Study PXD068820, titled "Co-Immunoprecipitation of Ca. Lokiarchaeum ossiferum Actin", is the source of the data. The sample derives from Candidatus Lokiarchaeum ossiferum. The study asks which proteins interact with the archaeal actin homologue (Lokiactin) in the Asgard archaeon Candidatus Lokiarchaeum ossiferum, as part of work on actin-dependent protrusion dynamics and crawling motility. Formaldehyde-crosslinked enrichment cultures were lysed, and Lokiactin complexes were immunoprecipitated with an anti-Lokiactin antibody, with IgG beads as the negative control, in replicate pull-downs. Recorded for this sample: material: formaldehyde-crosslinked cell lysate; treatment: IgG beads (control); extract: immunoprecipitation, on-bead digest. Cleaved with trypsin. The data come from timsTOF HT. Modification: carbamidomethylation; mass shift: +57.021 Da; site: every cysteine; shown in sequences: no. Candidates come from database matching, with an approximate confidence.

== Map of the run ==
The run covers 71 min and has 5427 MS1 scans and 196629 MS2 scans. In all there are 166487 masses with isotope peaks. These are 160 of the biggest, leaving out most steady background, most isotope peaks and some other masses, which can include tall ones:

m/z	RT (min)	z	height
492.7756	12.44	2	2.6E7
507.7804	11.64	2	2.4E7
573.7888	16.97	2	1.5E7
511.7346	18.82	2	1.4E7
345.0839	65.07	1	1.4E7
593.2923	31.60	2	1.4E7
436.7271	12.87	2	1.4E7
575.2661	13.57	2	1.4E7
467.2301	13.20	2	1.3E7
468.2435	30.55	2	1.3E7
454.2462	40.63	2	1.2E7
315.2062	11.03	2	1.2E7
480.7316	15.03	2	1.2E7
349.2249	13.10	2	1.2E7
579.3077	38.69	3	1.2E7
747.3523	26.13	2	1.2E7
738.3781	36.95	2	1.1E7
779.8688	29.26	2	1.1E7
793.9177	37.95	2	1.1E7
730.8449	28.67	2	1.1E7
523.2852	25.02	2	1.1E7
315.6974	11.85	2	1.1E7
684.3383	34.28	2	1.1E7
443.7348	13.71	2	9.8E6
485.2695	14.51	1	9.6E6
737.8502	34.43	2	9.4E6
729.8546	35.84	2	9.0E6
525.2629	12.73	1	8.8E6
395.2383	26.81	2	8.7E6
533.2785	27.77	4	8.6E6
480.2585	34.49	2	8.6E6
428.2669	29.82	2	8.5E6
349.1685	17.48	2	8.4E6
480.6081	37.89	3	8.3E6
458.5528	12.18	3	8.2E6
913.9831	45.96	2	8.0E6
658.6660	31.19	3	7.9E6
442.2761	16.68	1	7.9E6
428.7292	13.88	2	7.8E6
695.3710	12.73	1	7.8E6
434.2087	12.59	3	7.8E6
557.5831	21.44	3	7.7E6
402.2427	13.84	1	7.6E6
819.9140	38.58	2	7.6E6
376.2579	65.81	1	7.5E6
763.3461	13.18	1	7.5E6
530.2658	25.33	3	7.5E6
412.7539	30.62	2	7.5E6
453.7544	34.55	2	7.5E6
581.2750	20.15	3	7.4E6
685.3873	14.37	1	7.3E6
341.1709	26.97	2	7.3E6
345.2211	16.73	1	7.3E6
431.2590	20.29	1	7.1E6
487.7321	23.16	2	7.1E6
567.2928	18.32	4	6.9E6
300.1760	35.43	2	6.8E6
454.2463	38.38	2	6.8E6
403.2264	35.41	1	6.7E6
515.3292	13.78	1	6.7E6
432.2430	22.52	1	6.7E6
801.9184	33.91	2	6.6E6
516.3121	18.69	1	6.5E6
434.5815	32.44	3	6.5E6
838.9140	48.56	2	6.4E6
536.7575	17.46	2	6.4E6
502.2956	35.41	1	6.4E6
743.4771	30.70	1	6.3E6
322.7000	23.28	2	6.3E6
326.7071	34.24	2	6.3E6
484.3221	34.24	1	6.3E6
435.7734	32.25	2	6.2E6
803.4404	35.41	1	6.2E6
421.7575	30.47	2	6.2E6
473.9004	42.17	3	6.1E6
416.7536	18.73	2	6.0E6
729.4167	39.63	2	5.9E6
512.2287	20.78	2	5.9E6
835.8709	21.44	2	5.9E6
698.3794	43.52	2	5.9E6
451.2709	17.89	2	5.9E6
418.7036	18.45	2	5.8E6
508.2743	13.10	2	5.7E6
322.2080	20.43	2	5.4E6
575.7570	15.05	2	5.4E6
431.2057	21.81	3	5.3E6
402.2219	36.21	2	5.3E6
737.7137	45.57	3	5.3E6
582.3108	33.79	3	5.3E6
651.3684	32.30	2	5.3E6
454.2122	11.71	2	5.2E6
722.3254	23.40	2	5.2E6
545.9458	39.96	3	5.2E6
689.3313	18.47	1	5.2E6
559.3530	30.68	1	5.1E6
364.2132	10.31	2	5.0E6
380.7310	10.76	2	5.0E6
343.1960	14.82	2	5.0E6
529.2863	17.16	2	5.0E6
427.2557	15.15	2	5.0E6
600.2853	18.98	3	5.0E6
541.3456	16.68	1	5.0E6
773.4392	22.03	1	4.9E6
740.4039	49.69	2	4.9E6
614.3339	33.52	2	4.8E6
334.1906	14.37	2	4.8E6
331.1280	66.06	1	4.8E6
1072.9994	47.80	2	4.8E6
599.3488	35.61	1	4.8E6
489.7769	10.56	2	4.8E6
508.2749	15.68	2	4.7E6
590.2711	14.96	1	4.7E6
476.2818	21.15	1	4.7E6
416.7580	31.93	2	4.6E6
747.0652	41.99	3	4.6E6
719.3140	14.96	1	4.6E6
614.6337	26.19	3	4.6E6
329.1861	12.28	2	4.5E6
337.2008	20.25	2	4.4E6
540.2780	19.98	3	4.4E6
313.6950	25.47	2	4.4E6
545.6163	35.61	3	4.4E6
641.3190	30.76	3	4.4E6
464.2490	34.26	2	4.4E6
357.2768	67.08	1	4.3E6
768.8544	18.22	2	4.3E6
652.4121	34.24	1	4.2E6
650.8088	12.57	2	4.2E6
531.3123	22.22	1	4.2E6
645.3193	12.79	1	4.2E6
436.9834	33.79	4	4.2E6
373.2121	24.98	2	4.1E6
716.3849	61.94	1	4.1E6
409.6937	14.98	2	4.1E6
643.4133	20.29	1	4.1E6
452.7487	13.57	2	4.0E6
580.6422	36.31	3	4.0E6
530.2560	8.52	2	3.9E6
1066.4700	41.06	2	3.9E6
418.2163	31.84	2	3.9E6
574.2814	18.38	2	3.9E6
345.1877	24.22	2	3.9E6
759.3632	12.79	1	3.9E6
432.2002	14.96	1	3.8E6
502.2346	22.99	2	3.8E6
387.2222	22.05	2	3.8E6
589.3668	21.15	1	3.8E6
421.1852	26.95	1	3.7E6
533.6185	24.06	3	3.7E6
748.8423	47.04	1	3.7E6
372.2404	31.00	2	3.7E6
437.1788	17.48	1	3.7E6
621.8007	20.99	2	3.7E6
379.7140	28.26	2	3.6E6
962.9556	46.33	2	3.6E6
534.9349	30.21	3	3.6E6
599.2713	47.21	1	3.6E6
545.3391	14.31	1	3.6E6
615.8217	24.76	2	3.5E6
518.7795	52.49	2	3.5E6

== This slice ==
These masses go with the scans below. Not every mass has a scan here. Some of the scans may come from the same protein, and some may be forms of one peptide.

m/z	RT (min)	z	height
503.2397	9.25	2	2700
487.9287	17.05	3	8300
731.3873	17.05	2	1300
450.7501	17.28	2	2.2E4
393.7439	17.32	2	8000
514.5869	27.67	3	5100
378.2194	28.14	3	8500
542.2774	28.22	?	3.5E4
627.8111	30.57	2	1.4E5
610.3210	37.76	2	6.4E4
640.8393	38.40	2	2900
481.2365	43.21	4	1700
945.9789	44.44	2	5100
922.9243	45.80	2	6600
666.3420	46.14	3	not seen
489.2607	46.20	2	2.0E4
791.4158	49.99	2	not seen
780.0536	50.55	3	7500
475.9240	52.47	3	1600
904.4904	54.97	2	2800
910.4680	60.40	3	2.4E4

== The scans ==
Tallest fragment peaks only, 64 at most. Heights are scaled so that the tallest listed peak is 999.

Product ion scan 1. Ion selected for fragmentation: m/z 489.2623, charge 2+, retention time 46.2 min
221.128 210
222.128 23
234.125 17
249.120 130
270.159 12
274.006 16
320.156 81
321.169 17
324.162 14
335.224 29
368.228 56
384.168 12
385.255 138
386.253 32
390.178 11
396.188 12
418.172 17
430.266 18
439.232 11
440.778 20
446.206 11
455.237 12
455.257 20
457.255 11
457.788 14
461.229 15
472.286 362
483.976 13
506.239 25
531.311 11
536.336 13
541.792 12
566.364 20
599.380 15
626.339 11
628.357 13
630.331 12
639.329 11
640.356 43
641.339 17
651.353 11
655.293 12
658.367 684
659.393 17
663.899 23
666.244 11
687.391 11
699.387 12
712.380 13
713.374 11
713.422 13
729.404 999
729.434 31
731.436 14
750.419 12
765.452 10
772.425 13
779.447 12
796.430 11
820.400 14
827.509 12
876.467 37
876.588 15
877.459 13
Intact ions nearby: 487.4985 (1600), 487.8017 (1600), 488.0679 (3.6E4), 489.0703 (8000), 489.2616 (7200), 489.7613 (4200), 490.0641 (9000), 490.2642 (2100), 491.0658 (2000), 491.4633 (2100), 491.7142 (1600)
Candidates:
  TFAWSPLR 0.99
Peak annotations:
385.255  y3
472.286  y4
658.367  y5
729.404  y6
876.467  y7
249.120  b2
320.156  b3
506.239  b4
368.228  y3-17
455.257  y4-17
640.356  y5-18
641.339  y5-17
321.169  y5-17^2
712.380  y6-17
221.128  a2

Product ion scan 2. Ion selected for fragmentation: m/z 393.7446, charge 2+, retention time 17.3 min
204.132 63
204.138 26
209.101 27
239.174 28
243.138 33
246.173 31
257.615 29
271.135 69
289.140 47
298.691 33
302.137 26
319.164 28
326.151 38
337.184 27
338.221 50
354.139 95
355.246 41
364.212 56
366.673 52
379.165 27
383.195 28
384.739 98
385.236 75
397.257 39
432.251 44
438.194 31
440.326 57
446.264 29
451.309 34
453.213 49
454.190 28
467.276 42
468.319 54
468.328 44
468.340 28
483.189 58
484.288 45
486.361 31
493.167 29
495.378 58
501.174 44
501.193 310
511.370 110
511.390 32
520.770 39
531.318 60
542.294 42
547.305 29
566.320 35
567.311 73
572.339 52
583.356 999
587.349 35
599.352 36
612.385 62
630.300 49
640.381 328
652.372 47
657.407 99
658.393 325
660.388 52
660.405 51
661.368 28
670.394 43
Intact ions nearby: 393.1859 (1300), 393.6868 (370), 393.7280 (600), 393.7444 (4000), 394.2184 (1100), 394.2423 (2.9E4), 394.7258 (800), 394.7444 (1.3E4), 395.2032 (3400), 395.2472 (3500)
Candidates:
  VRVLDGK 0.90
Peak annotations:
204.132  y2
319.164  y3
432.251  y4
531.318  y5
355.246  b3
468.328  b4
583.356  b5
640.381  b6
302.137  y3-17
670.394  y6-17
338.221  b3-17
451.309  b4-17
566.320  b5-17
612.385  a6
384.739  p-18^2
385.236  p-17^2
484.288  RVLD internal

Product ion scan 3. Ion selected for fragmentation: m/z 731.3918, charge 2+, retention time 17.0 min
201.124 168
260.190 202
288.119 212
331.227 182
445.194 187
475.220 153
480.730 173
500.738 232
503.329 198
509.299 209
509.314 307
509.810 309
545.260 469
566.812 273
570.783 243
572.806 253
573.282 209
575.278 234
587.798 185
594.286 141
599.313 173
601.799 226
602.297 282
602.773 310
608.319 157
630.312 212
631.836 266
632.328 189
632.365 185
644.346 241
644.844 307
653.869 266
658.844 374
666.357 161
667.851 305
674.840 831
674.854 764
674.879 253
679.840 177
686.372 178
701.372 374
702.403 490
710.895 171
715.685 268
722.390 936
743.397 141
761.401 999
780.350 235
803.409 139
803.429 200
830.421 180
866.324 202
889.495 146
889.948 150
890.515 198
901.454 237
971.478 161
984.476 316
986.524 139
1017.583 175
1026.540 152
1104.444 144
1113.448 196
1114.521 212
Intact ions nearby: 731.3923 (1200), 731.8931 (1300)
Candidates:
  LSEDKKEEATALK 0.99
Peak annotations:
632.365  y6
761.401  y7
889.495  y8
1017.583  y9
509.299  y9^2
566.812  y10^2
674.854  y12^2
201.124  b2
445.194  b4
573.282  b5
701.372  b6
830.421  b7
601.799  b11^2
743.397  y7-18
1114.521  b10-17
722.390  p-18^2
602.297  b11^2 13C

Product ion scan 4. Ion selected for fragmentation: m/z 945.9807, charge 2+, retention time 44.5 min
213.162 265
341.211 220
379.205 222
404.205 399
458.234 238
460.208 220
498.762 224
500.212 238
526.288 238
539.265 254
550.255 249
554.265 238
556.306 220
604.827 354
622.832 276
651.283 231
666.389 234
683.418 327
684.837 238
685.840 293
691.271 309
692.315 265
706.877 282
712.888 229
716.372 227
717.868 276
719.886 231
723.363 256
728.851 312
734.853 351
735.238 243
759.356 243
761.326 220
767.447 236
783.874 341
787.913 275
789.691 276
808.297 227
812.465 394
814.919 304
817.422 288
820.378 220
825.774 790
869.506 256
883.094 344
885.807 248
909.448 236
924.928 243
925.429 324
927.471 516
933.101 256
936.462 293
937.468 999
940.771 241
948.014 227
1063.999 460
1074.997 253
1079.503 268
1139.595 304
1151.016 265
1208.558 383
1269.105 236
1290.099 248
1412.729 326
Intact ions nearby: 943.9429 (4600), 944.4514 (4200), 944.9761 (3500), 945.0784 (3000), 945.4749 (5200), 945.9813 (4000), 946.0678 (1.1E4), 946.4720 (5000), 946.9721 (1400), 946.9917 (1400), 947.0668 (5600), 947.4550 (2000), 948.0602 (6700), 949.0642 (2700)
Candidates:
  QIVTQIEQENLSEMTK 0.60
Peak annotations:
379.205  y3
1079.503  y9
1208.558  y10
683.418  b6
812.465  b7
666.389  b6-17
937.468  p-17^2

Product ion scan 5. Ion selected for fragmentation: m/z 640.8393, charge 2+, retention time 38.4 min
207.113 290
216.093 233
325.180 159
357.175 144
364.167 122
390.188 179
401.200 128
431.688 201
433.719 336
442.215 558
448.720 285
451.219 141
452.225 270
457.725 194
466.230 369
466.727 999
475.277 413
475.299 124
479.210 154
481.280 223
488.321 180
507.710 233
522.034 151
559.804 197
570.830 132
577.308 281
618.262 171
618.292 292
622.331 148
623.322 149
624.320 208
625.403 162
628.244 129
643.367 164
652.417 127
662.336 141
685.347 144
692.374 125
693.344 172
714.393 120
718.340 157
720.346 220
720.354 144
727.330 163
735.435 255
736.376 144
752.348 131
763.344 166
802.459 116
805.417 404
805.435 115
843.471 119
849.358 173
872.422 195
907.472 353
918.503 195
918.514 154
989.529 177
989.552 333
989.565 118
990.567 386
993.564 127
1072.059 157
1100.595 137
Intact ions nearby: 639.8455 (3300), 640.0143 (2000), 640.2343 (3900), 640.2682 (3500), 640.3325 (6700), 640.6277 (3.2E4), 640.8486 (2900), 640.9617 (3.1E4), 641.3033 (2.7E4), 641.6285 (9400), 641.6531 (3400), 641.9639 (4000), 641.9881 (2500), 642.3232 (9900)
Candidates:
  YQAILDTVTEK 0.90
Peak annotations:
577.308  y5
805.435  y7
918.514  y8
989.552  y9
805.417  b7
1100.595  y10-17

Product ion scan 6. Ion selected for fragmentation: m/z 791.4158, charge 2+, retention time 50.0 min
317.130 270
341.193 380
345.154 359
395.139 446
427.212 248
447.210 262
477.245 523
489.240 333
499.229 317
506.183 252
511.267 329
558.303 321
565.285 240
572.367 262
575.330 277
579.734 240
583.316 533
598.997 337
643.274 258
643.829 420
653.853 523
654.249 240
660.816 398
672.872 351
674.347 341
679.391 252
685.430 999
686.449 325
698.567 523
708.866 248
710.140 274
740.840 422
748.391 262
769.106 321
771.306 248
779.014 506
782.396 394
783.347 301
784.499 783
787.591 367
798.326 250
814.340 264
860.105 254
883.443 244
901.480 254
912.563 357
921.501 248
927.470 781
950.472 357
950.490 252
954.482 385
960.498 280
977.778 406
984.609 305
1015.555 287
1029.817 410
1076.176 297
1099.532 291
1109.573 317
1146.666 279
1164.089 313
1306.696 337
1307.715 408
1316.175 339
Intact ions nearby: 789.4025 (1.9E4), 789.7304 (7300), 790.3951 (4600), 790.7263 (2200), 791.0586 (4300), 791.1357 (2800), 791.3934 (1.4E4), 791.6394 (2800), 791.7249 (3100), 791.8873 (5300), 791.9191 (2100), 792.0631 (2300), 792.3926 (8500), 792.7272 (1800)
Candidates:
  FQCYAQVIQIVGR 0.90
Peak annotations:
685.430  y6
784.499  y7
912.563  y8
1146.666  y10
1306.696  y11
653.853  y11^2
798.326  b6

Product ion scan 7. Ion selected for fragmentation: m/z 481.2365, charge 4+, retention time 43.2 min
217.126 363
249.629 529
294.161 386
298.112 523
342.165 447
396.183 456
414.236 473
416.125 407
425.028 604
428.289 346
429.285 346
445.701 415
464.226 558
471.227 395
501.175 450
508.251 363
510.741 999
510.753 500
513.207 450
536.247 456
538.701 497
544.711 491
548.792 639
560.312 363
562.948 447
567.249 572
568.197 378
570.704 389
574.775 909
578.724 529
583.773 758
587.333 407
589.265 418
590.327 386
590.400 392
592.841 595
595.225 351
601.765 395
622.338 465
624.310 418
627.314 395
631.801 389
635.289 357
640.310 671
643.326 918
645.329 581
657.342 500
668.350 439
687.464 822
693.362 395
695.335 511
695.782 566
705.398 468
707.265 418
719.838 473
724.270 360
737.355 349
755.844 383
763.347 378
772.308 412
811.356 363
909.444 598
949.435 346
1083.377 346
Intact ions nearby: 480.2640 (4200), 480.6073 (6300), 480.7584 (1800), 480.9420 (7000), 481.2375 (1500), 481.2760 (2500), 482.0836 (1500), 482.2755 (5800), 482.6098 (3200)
Candidates:
  WNITQLEQEHSMLHR 0.90
Peak annotations:
909.444  y7
583.773  y9^2
643.326  b5
640.310  b10^2
510.741  y8-17^2
574.775  y9-18^2
695.335  y11-18^2
631.801  b10-17^2

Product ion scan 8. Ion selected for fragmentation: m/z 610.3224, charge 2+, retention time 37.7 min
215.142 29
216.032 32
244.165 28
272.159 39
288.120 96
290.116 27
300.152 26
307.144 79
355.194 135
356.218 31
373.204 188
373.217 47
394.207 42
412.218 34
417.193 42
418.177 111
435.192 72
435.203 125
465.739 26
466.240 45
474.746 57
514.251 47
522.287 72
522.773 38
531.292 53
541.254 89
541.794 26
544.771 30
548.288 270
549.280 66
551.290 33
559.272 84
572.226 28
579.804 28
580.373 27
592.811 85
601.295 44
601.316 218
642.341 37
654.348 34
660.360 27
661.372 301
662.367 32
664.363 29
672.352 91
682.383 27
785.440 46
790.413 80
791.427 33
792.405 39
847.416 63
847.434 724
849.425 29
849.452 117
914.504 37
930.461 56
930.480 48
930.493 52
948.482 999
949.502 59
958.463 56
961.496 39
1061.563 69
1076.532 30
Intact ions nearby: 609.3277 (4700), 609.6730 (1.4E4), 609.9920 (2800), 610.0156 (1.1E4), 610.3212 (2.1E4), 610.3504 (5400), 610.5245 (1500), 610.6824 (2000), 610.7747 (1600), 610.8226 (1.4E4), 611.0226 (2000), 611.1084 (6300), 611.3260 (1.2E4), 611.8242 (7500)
Candidates:
  TGLTGEILQCK 0.99
Peak annotations:
307.144  y2
435.203  y3
548.288  y4
661.372  y5
790.413  y6
847.434  y7
948.482  y8
474.746  y8^2
1061.563  y9
531.292  y9^2
272.159  b3
373.204  b4
559.272  b6
672.352  b7
785.440  b8
290.116  y2-17
417.193  y3-18
418.177  y3-17
930.480  y8-18
465.739  y8-18^2
466.240  y8-17^2
522.287  y9-18^2
522.773  y9-17^2
551.290  y10-17^2
355.194  b4-18
412.218  b5-18
541.254  b6-18
654.348  b7-18
244.165  a3
601.316  p-18^2
288.120  TGE internal
356.218  EIL internal

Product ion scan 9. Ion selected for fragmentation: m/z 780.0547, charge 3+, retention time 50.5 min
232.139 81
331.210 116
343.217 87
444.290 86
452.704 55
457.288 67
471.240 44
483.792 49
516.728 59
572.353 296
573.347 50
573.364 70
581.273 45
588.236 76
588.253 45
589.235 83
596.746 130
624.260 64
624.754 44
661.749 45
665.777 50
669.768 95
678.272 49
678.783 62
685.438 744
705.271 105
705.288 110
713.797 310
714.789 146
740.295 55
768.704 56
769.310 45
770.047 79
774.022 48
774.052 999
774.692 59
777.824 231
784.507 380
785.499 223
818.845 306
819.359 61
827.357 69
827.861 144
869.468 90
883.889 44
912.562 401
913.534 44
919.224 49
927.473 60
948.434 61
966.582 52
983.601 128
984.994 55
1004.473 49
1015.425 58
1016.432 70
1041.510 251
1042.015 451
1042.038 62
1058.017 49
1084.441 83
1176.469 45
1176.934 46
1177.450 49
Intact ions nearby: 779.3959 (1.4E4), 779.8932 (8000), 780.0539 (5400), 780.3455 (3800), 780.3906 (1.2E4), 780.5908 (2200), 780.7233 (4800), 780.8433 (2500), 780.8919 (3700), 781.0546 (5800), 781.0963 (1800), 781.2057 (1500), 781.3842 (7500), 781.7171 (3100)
Against scan 6, this peptide measures about 756.33 Da heavier. The peaks in common include scan 6's y6, y7 and y8.
Candidates:
  QQNDDRFQCYAQVIQIVGR 0.99
Peak annotations:
232.139  y2
331.210  y3
444.290  y4
572.353  y5
685.438  y6
343.217  y6^2
784.507  y7
912.562  y8
983.601  y9
869.468  y14^2
1041.510  y17^2
452.704  b7^2
516.728  b8^2
596.746  b9^2
678.272  b10^2
713.797  b11^2
777.824  b12^2
827.357  b13^2
883.889  b14^2
1004.473  b16^2
966.582  y9-17
483.792  y9-17^2
740.295  b6-17
1015.425  b8-17
588.236  b9-17^2
669.768  b10-17^2
705.288  b11-17^2
769.310  b12-17^2
818.845  b13-17^2
774.052  p-18^3
1016.432  b8-17 13C
1042.015  y17^2 13C

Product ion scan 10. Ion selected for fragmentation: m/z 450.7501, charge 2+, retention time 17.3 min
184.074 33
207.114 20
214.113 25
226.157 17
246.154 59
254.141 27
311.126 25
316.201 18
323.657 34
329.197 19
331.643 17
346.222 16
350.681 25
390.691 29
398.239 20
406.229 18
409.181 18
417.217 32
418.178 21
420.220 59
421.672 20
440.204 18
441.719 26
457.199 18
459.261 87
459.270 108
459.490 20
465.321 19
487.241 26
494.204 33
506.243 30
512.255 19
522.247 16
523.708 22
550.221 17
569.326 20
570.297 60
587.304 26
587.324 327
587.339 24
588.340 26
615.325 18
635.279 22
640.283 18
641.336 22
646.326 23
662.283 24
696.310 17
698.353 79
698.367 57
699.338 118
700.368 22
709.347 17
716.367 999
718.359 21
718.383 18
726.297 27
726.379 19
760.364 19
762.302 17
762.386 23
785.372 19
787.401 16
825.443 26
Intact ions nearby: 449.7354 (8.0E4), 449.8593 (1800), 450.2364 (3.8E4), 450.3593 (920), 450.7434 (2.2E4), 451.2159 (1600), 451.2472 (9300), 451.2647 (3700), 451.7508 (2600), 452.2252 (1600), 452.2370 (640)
Candidates:
  AIEQNVAR 0.99
Peak annotations:
246.154  y2
459.270  y4
587.324  y5
716.367  y6
726.379  b7
570.297  y5-17
698.353  y6-18
699.338  y6-17
406.229  y7-18^2
709.347  b7-17

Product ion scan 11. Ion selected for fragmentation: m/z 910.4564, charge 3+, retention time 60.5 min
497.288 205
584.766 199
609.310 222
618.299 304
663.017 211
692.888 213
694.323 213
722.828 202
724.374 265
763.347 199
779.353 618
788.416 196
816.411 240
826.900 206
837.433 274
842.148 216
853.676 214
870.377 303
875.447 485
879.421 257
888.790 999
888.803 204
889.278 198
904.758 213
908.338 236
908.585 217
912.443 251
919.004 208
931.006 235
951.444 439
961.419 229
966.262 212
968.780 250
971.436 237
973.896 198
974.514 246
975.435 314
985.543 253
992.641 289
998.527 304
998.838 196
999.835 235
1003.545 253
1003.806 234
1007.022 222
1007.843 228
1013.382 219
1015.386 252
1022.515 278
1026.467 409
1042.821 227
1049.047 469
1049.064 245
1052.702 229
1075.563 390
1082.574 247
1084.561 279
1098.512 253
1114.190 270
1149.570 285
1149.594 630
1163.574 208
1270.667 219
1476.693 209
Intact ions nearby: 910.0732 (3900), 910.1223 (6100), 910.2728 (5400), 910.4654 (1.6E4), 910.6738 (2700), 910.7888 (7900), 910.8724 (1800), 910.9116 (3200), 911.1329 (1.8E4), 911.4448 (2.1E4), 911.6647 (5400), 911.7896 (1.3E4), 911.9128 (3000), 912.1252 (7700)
Candidates: no confident match

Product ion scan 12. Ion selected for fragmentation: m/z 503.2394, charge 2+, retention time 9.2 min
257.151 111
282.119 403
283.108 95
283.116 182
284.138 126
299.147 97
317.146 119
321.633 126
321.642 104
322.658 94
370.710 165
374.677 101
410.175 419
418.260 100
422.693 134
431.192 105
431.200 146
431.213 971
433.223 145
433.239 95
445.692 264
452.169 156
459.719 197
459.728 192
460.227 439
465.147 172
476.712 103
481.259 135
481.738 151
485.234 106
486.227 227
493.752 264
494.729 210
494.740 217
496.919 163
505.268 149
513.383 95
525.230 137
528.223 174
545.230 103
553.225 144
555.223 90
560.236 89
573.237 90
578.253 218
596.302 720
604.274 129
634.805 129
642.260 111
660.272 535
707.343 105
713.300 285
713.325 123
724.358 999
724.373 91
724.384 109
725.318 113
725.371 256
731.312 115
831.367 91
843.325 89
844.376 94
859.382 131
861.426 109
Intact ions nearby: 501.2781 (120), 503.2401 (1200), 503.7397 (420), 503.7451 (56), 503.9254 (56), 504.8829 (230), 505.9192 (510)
Candidates:
  SGHQYSAQK 0.99
Peak annotations:
433.239  y4
596.302  y5
724.358  y6
861.426  y7
431.213  y7^2
459.728  y8^2
282.119  b3
410.175  b4
573.237  b5
660.272  b6
731.312  b7
859.382  b8
707.343  y6-17
422.693  y7-17^2
555.223  b5-18
642.260  b6-18
321.633  b6-18^2
713.300  b7-18
831.367  a8
494.729  p-17^2

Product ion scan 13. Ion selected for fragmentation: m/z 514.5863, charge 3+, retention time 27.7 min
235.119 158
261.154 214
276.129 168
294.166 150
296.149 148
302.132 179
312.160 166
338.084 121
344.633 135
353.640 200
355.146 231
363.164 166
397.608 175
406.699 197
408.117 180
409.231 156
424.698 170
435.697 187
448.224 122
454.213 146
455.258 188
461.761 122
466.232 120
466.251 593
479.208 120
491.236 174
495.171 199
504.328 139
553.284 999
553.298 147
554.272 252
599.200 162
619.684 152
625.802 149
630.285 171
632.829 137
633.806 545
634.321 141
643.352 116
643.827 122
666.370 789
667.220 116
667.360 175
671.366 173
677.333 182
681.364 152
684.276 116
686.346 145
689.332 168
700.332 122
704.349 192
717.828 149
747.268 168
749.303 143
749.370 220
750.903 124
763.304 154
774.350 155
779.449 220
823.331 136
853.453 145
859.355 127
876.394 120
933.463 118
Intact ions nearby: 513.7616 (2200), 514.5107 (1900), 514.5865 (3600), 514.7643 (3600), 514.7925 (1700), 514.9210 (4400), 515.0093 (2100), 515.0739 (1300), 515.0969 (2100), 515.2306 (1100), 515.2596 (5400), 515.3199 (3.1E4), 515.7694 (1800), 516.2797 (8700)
Candidates:
  FQSNDNGLISGPHR 0.99
Peak annotations:
409.231  y3
466.251  y4
553.284  y5
666.370  y6
779.449  y7
633.806  y12^2
276.129  b2
363.164  b3
763.304  b7
876.394  b8
294.166  y2-18
689.332  y13-17^2
859.355  b8-17

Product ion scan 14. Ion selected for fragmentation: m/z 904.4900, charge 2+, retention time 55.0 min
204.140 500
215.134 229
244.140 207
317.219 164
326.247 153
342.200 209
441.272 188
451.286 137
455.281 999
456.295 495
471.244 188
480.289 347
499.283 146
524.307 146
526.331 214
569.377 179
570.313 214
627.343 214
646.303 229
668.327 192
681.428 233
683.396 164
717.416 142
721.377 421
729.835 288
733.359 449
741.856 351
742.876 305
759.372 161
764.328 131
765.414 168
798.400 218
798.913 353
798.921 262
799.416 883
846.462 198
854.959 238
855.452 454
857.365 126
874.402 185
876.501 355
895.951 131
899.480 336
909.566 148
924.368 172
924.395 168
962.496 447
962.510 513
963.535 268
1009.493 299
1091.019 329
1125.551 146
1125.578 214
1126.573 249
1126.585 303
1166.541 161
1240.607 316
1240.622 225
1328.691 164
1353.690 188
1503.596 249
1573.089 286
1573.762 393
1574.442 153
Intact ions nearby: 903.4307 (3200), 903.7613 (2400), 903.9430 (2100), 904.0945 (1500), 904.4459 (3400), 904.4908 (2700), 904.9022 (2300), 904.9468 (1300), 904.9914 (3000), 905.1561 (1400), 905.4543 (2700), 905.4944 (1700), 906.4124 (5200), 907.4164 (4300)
Candidates:
  VILEIDYPTHFYIGK 0.99
Peak annotations:
317.219  y3
480.289  y4
627.343  y5
962.510  y8
1125.578  y9
1240.607  y10
1353.690  y11
741.856  y12^2
798.400  y13^2
854.959  y14^2
326.247  b3
455.281  b4
683.396  b6
846.462  b7
1328.691  b11
668.327  y11-18^2
733.359  y12-17^2
471.244  LEID internal
646.303  PTHFY internal
1126.573  y9 13C

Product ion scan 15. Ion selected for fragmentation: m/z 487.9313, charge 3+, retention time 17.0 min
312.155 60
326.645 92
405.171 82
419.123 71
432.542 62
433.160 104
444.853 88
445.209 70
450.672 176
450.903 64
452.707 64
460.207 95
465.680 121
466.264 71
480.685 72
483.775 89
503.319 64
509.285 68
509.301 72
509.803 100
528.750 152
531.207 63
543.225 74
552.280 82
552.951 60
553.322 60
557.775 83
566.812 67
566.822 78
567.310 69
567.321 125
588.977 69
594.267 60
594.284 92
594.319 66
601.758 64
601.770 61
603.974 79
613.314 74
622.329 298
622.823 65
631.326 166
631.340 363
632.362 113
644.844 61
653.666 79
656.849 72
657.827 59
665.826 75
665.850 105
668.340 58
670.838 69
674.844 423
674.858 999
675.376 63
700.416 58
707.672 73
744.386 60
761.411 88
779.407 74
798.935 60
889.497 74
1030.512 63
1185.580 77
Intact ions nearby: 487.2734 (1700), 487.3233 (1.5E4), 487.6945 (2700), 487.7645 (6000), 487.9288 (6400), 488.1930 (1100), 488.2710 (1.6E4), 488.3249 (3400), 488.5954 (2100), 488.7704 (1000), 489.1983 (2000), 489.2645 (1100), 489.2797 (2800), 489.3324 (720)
The same neutral mass as scan 3, at another charge and at about the same time. Shared peaks include that scan's y6, y7, y8, y9^2, y10^2 and y12^2.
Candidates:
  LSEDKKEEATALK 0.99
Peak annotations:
503.319  y5
632.362  y6
761.411  y7
889.497  y8
509.301  y9^2
566.812  y10^2
631.340  y11^2
674.858  y12^2
1030.512  b9
744.386  y7-17
622.329  y11-18^2
622.823  y11-17^2
665.850  y12-18^2
312.155  b3-18
557.775  b10-17^2
1185.580  b11-17
460.207  SEDK internal
567.310  y10^2 13C

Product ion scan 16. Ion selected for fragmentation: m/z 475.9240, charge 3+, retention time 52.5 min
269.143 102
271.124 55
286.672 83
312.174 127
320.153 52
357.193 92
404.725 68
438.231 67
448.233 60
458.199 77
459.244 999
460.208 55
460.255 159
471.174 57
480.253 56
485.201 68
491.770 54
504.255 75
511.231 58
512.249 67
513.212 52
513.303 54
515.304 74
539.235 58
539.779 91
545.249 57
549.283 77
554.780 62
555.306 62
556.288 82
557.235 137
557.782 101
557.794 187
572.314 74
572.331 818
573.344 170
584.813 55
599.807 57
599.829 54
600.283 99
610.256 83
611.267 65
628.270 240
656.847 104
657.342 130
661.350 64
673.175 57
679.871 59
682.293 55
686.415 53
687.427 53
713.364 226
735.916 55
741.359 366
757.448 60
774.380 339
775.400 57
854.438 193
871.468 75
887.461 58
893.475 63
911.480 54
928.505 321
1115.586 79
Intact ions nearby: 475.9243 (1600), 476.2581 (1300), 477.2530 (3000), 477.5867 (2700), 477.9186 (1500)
Candidates:
  IPTWGDAILFHR 0.99
Peak annotations:
312.174  y2
459.244  y3
572.331  y4
286.672  y4^2
871.468  y7
928.505  y8
557.794  y9^2
656.847  y11^2
438.231  y11^3
741.359  b7
854.438  b8
555.306  y4-17
911.480  y8-17
549.283  y9-17^2
599.807  y10-17^2
480.253  b4-18
713.364  a7
557.235  PTWGD internal
628.270  PTWGDA internal

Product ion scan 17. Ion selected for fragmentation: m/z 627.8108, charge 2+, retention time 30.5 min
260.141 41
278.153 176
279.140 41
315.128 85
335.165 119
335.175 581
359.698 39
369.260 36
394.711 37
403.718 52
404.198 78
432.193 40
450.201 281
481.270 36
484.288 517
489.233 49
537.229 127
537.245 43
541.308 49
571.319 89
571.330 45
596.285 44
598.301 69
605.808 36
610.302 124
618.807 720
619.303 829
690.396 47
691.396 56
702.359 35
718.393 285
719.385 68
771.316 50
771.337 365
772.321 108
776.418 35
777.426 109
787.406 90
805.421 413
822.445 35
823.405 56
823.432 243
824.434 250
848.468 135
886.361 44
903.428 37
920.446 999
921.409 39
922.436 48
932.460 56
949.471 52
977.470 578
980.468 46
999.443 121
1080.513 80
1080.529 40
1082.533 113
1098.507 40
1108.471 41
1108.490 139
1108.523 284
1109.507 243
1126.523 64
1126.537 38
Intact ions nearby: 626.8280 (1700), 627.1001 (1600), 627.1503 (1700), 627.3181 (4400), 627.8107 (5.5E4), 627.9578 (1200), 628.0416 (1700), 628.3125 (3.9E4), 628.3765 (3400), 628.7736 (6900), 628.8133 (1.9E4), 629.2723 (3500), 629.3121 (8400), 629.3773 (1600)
Candidates:
  VRLDSDHEQR 0.99
Peak annotations:
771.337  y6
886.361  y7
999.443  y8
369.260  b3
484.288  b4
571.319  b5
823.405  b7
1080.513  b9
335.165  b6-17^2
618.807  p-18^2
619.303  p-17^2

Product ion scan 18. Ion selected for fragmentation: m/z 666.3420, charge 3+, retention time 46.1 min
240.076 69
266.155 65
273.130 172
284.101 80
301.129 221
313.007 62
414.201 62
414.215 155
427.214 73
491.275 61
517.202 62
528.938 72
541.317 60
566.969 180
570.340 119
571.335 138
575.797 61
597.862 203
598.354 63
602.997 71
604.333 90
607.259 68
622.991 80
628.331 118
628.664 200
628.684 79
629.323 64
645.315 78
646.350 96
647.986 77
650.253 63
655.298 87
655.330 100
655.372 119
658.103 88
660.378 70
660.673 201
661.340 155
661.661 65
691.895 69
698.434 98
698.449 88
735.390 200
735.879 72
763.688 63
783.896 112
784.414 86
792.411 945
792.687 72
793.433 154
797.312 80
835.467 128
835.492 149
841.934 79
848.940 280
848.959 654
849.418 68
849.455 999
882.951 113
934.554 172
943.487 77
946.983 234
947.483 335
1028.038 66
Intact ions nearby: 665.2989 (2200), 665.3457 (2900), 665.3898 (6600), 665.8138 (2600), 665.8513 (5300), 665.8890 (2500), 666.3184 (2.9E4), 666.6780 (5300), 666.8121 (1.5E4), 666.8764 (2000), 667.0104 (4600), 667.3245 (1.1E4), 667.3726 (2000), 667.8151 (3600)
Candidates:
  NWLNCDLFVHKPINAR 0.99
Peak annotations:
570.340  y5
698.434  y6
835.492  y7
934.554  y8
541.317  y9^2
597.862  y10^2
655.372  y11^2
735.390  y12^2
792.411  y13^2
848.959  y14^2
628.331  y15^3
301.129  b2
414.215  b3
783.896  y13-17^2
284.101  b2-17
660.673  p-17^3
628.664  y15^3 13C
849.455  y14^2 13C

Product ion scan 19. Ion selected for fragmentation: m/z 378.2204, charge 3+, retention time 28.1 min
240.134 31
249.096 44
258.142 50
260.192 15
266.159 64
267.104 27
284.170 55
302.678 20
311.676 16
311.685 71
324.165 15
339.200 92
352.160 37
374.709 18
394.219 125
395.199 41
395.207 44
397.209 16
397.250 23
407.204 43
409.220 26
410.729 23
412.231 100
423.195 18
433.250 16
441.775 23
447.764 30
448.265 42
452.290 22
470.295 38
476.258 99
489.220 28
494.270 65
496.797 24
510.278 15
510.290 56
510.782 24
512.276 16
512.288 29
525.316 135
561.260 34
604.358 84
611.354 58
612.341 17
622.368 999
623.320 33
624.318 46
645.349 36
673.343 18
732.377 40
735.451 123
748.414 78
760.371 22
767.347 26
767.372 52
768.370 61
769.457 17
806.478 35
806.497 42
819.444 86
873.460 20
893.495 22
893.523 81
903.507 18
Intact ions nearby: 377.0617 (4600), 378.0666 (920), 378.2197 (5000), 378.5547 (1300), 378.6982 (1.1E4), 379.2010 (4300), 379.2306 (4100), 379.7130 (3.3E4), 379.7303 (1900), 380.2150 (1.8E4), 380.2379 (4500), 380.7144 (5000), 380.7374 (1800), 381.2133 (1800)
Candidates:
  ISLAHVDHLK 0.90
Peak annotations:
260.192  y2
397.250  y3
512.288  y4
611.354  y5
748.414  y6
374.709  y6^2
819.444  y7
510.290  y9^2
873.460  b8
494.270  y4-18

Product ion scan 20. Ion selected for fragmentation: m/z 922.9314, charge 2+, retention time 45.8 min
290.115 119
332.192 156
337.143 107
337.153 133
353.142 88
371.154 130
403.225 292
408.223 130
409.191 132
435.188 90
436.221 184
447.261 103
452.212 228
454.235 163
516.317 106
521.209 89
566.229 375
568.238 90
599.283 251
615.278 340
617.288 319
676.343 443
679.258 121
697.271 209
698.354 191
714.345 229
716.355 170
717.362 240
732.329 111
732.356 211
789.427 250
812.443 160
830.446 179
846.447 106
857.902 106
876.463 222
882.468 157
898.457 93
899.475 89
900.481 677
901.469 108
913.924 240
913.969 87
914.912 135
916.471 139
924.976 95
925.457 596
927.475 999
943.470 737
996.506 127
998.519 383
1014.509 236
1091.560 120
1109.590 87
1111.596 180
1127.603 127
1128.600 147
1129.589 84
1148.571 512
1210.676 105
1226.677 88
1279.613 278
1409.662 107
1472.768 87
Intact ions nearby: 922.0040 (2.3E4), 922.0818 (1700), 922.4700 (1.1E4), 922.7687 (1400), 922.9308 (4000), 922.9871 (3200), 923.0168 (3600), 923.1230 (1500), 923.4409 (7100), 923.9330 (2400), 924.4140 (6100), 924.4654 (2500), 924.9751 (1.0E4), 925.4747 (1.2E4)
Candidates:
  MTGFEMGSQSICLANAK 0.99
Peak annotations:
332.192  y3
403.225  y4
516.317  y5
676.343  y6
789.427  y7
876.463  y8
1091.560  y10
1148.571  y11
1279.613  y12
290.115  b3
566.229  b5
697.271  b6
679.258  b6-18
913.924  p-18^2
435.188  TGFE internal

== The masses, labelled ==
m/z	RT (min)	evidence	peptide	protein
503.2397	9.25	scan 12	SGHQYSAQK	Acetyl-CoA decarbonylase/synthase complex subunit beta (A0ABY6HQ08)
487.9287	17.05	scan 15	LSEDKKEEATALK	BAR domain-containing protein (A0ABY6HQ20)
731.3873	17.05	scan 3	LSEDKKEEATALK	BAR domain-containing protein (A0ABY6HQ20)
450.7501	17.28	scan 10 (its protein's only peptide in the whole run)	AIEQNVAR	NAD-dependent malic enzyme (A0ABY6HWL1) (rests on one peptide)
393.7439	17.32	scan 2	VRVLDGK	rps28e
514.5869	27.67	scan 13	FQSNDNGLISGPHR	GTP-binding protein (A0ABY6HRY1)
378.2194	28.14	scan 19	ISLAHVDHLK	GTP-binding protein (A0ABY6HML5)
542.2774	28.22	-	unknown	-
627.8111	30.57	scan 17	VRLDSDHEQR	Glycoside hydrolase family 38 central domain-containing protein (A0ABY6HK29)
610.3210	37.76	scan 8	TGLTGEILQCK	rps28e
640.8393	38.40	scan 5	YQAILDTVTEK	Gelsolin-like domain-containing protein (A0ABY6HTX3)
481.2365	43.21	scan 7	WNITQLEQEHSMLHR	Gelsolin-like domain-containing protein (A0ABY6HTX3)
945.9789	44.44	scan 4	QIVTQIEQENLSEMTK (uncertain)	GTP-binding protein (A0ABY6HRY1), if the peptide is right
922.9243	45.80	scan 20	MTGFEMGSQSICLANAK	Lsm C-terminal domain-containing protein (A0ABY6HQV7)
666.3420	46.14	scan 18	NWLNCDLFVHKPINAR	Response regulator (A0ABY6HN35)
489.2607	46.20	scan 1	TFAWSPLR	DNA-binding protein HMt-2 (A0ABY6I2C3)
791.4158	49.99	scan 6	FQCYAQVIQIVGR	rps28e
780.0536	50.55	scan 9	QQNDDRFQCYAQVIQIVGR	rps28e
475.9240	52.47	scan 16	IPTWGDAILFHR	Glycoside hydrolase family 38 central domain-containing protein (A0ABY6HK29)
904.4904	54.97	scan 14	VILEIDYPTHFYIGK	Lsm C-terminal domain-containing protein (A0ABY6HQV7)
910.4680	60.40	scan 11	unknown	-

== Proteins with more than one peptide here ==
- Scans 2, 6, 8 and 9: 4 peptides of Small ribosomal subunit protein eS28 (rps28e, A0ABY6HNA2). These scans cover residues 7-43 of its 77 residues.
- Scans 5 and 7: 2 peptides of Gelsolin-like domain-containing protein (NEF87_003151, A0ABY6HTX3). These scans cover residues 499-509 and 783-797 of its 847 residues.
- Scans 14 and 20: 2 peptides of Lsm C-terminal domain-containing protein (NEF87_002180, A0ABY6HQV7). These scans cover residues 23-54 of its 148 residues.
- Scans 16 and 17: 2 peptides of Glycoside hydrolase family 38 central domain-containing protein (NEF87_000061, A0ABY6HK29). These scans cover residues 333-344 and 813-822 of its 988 residues.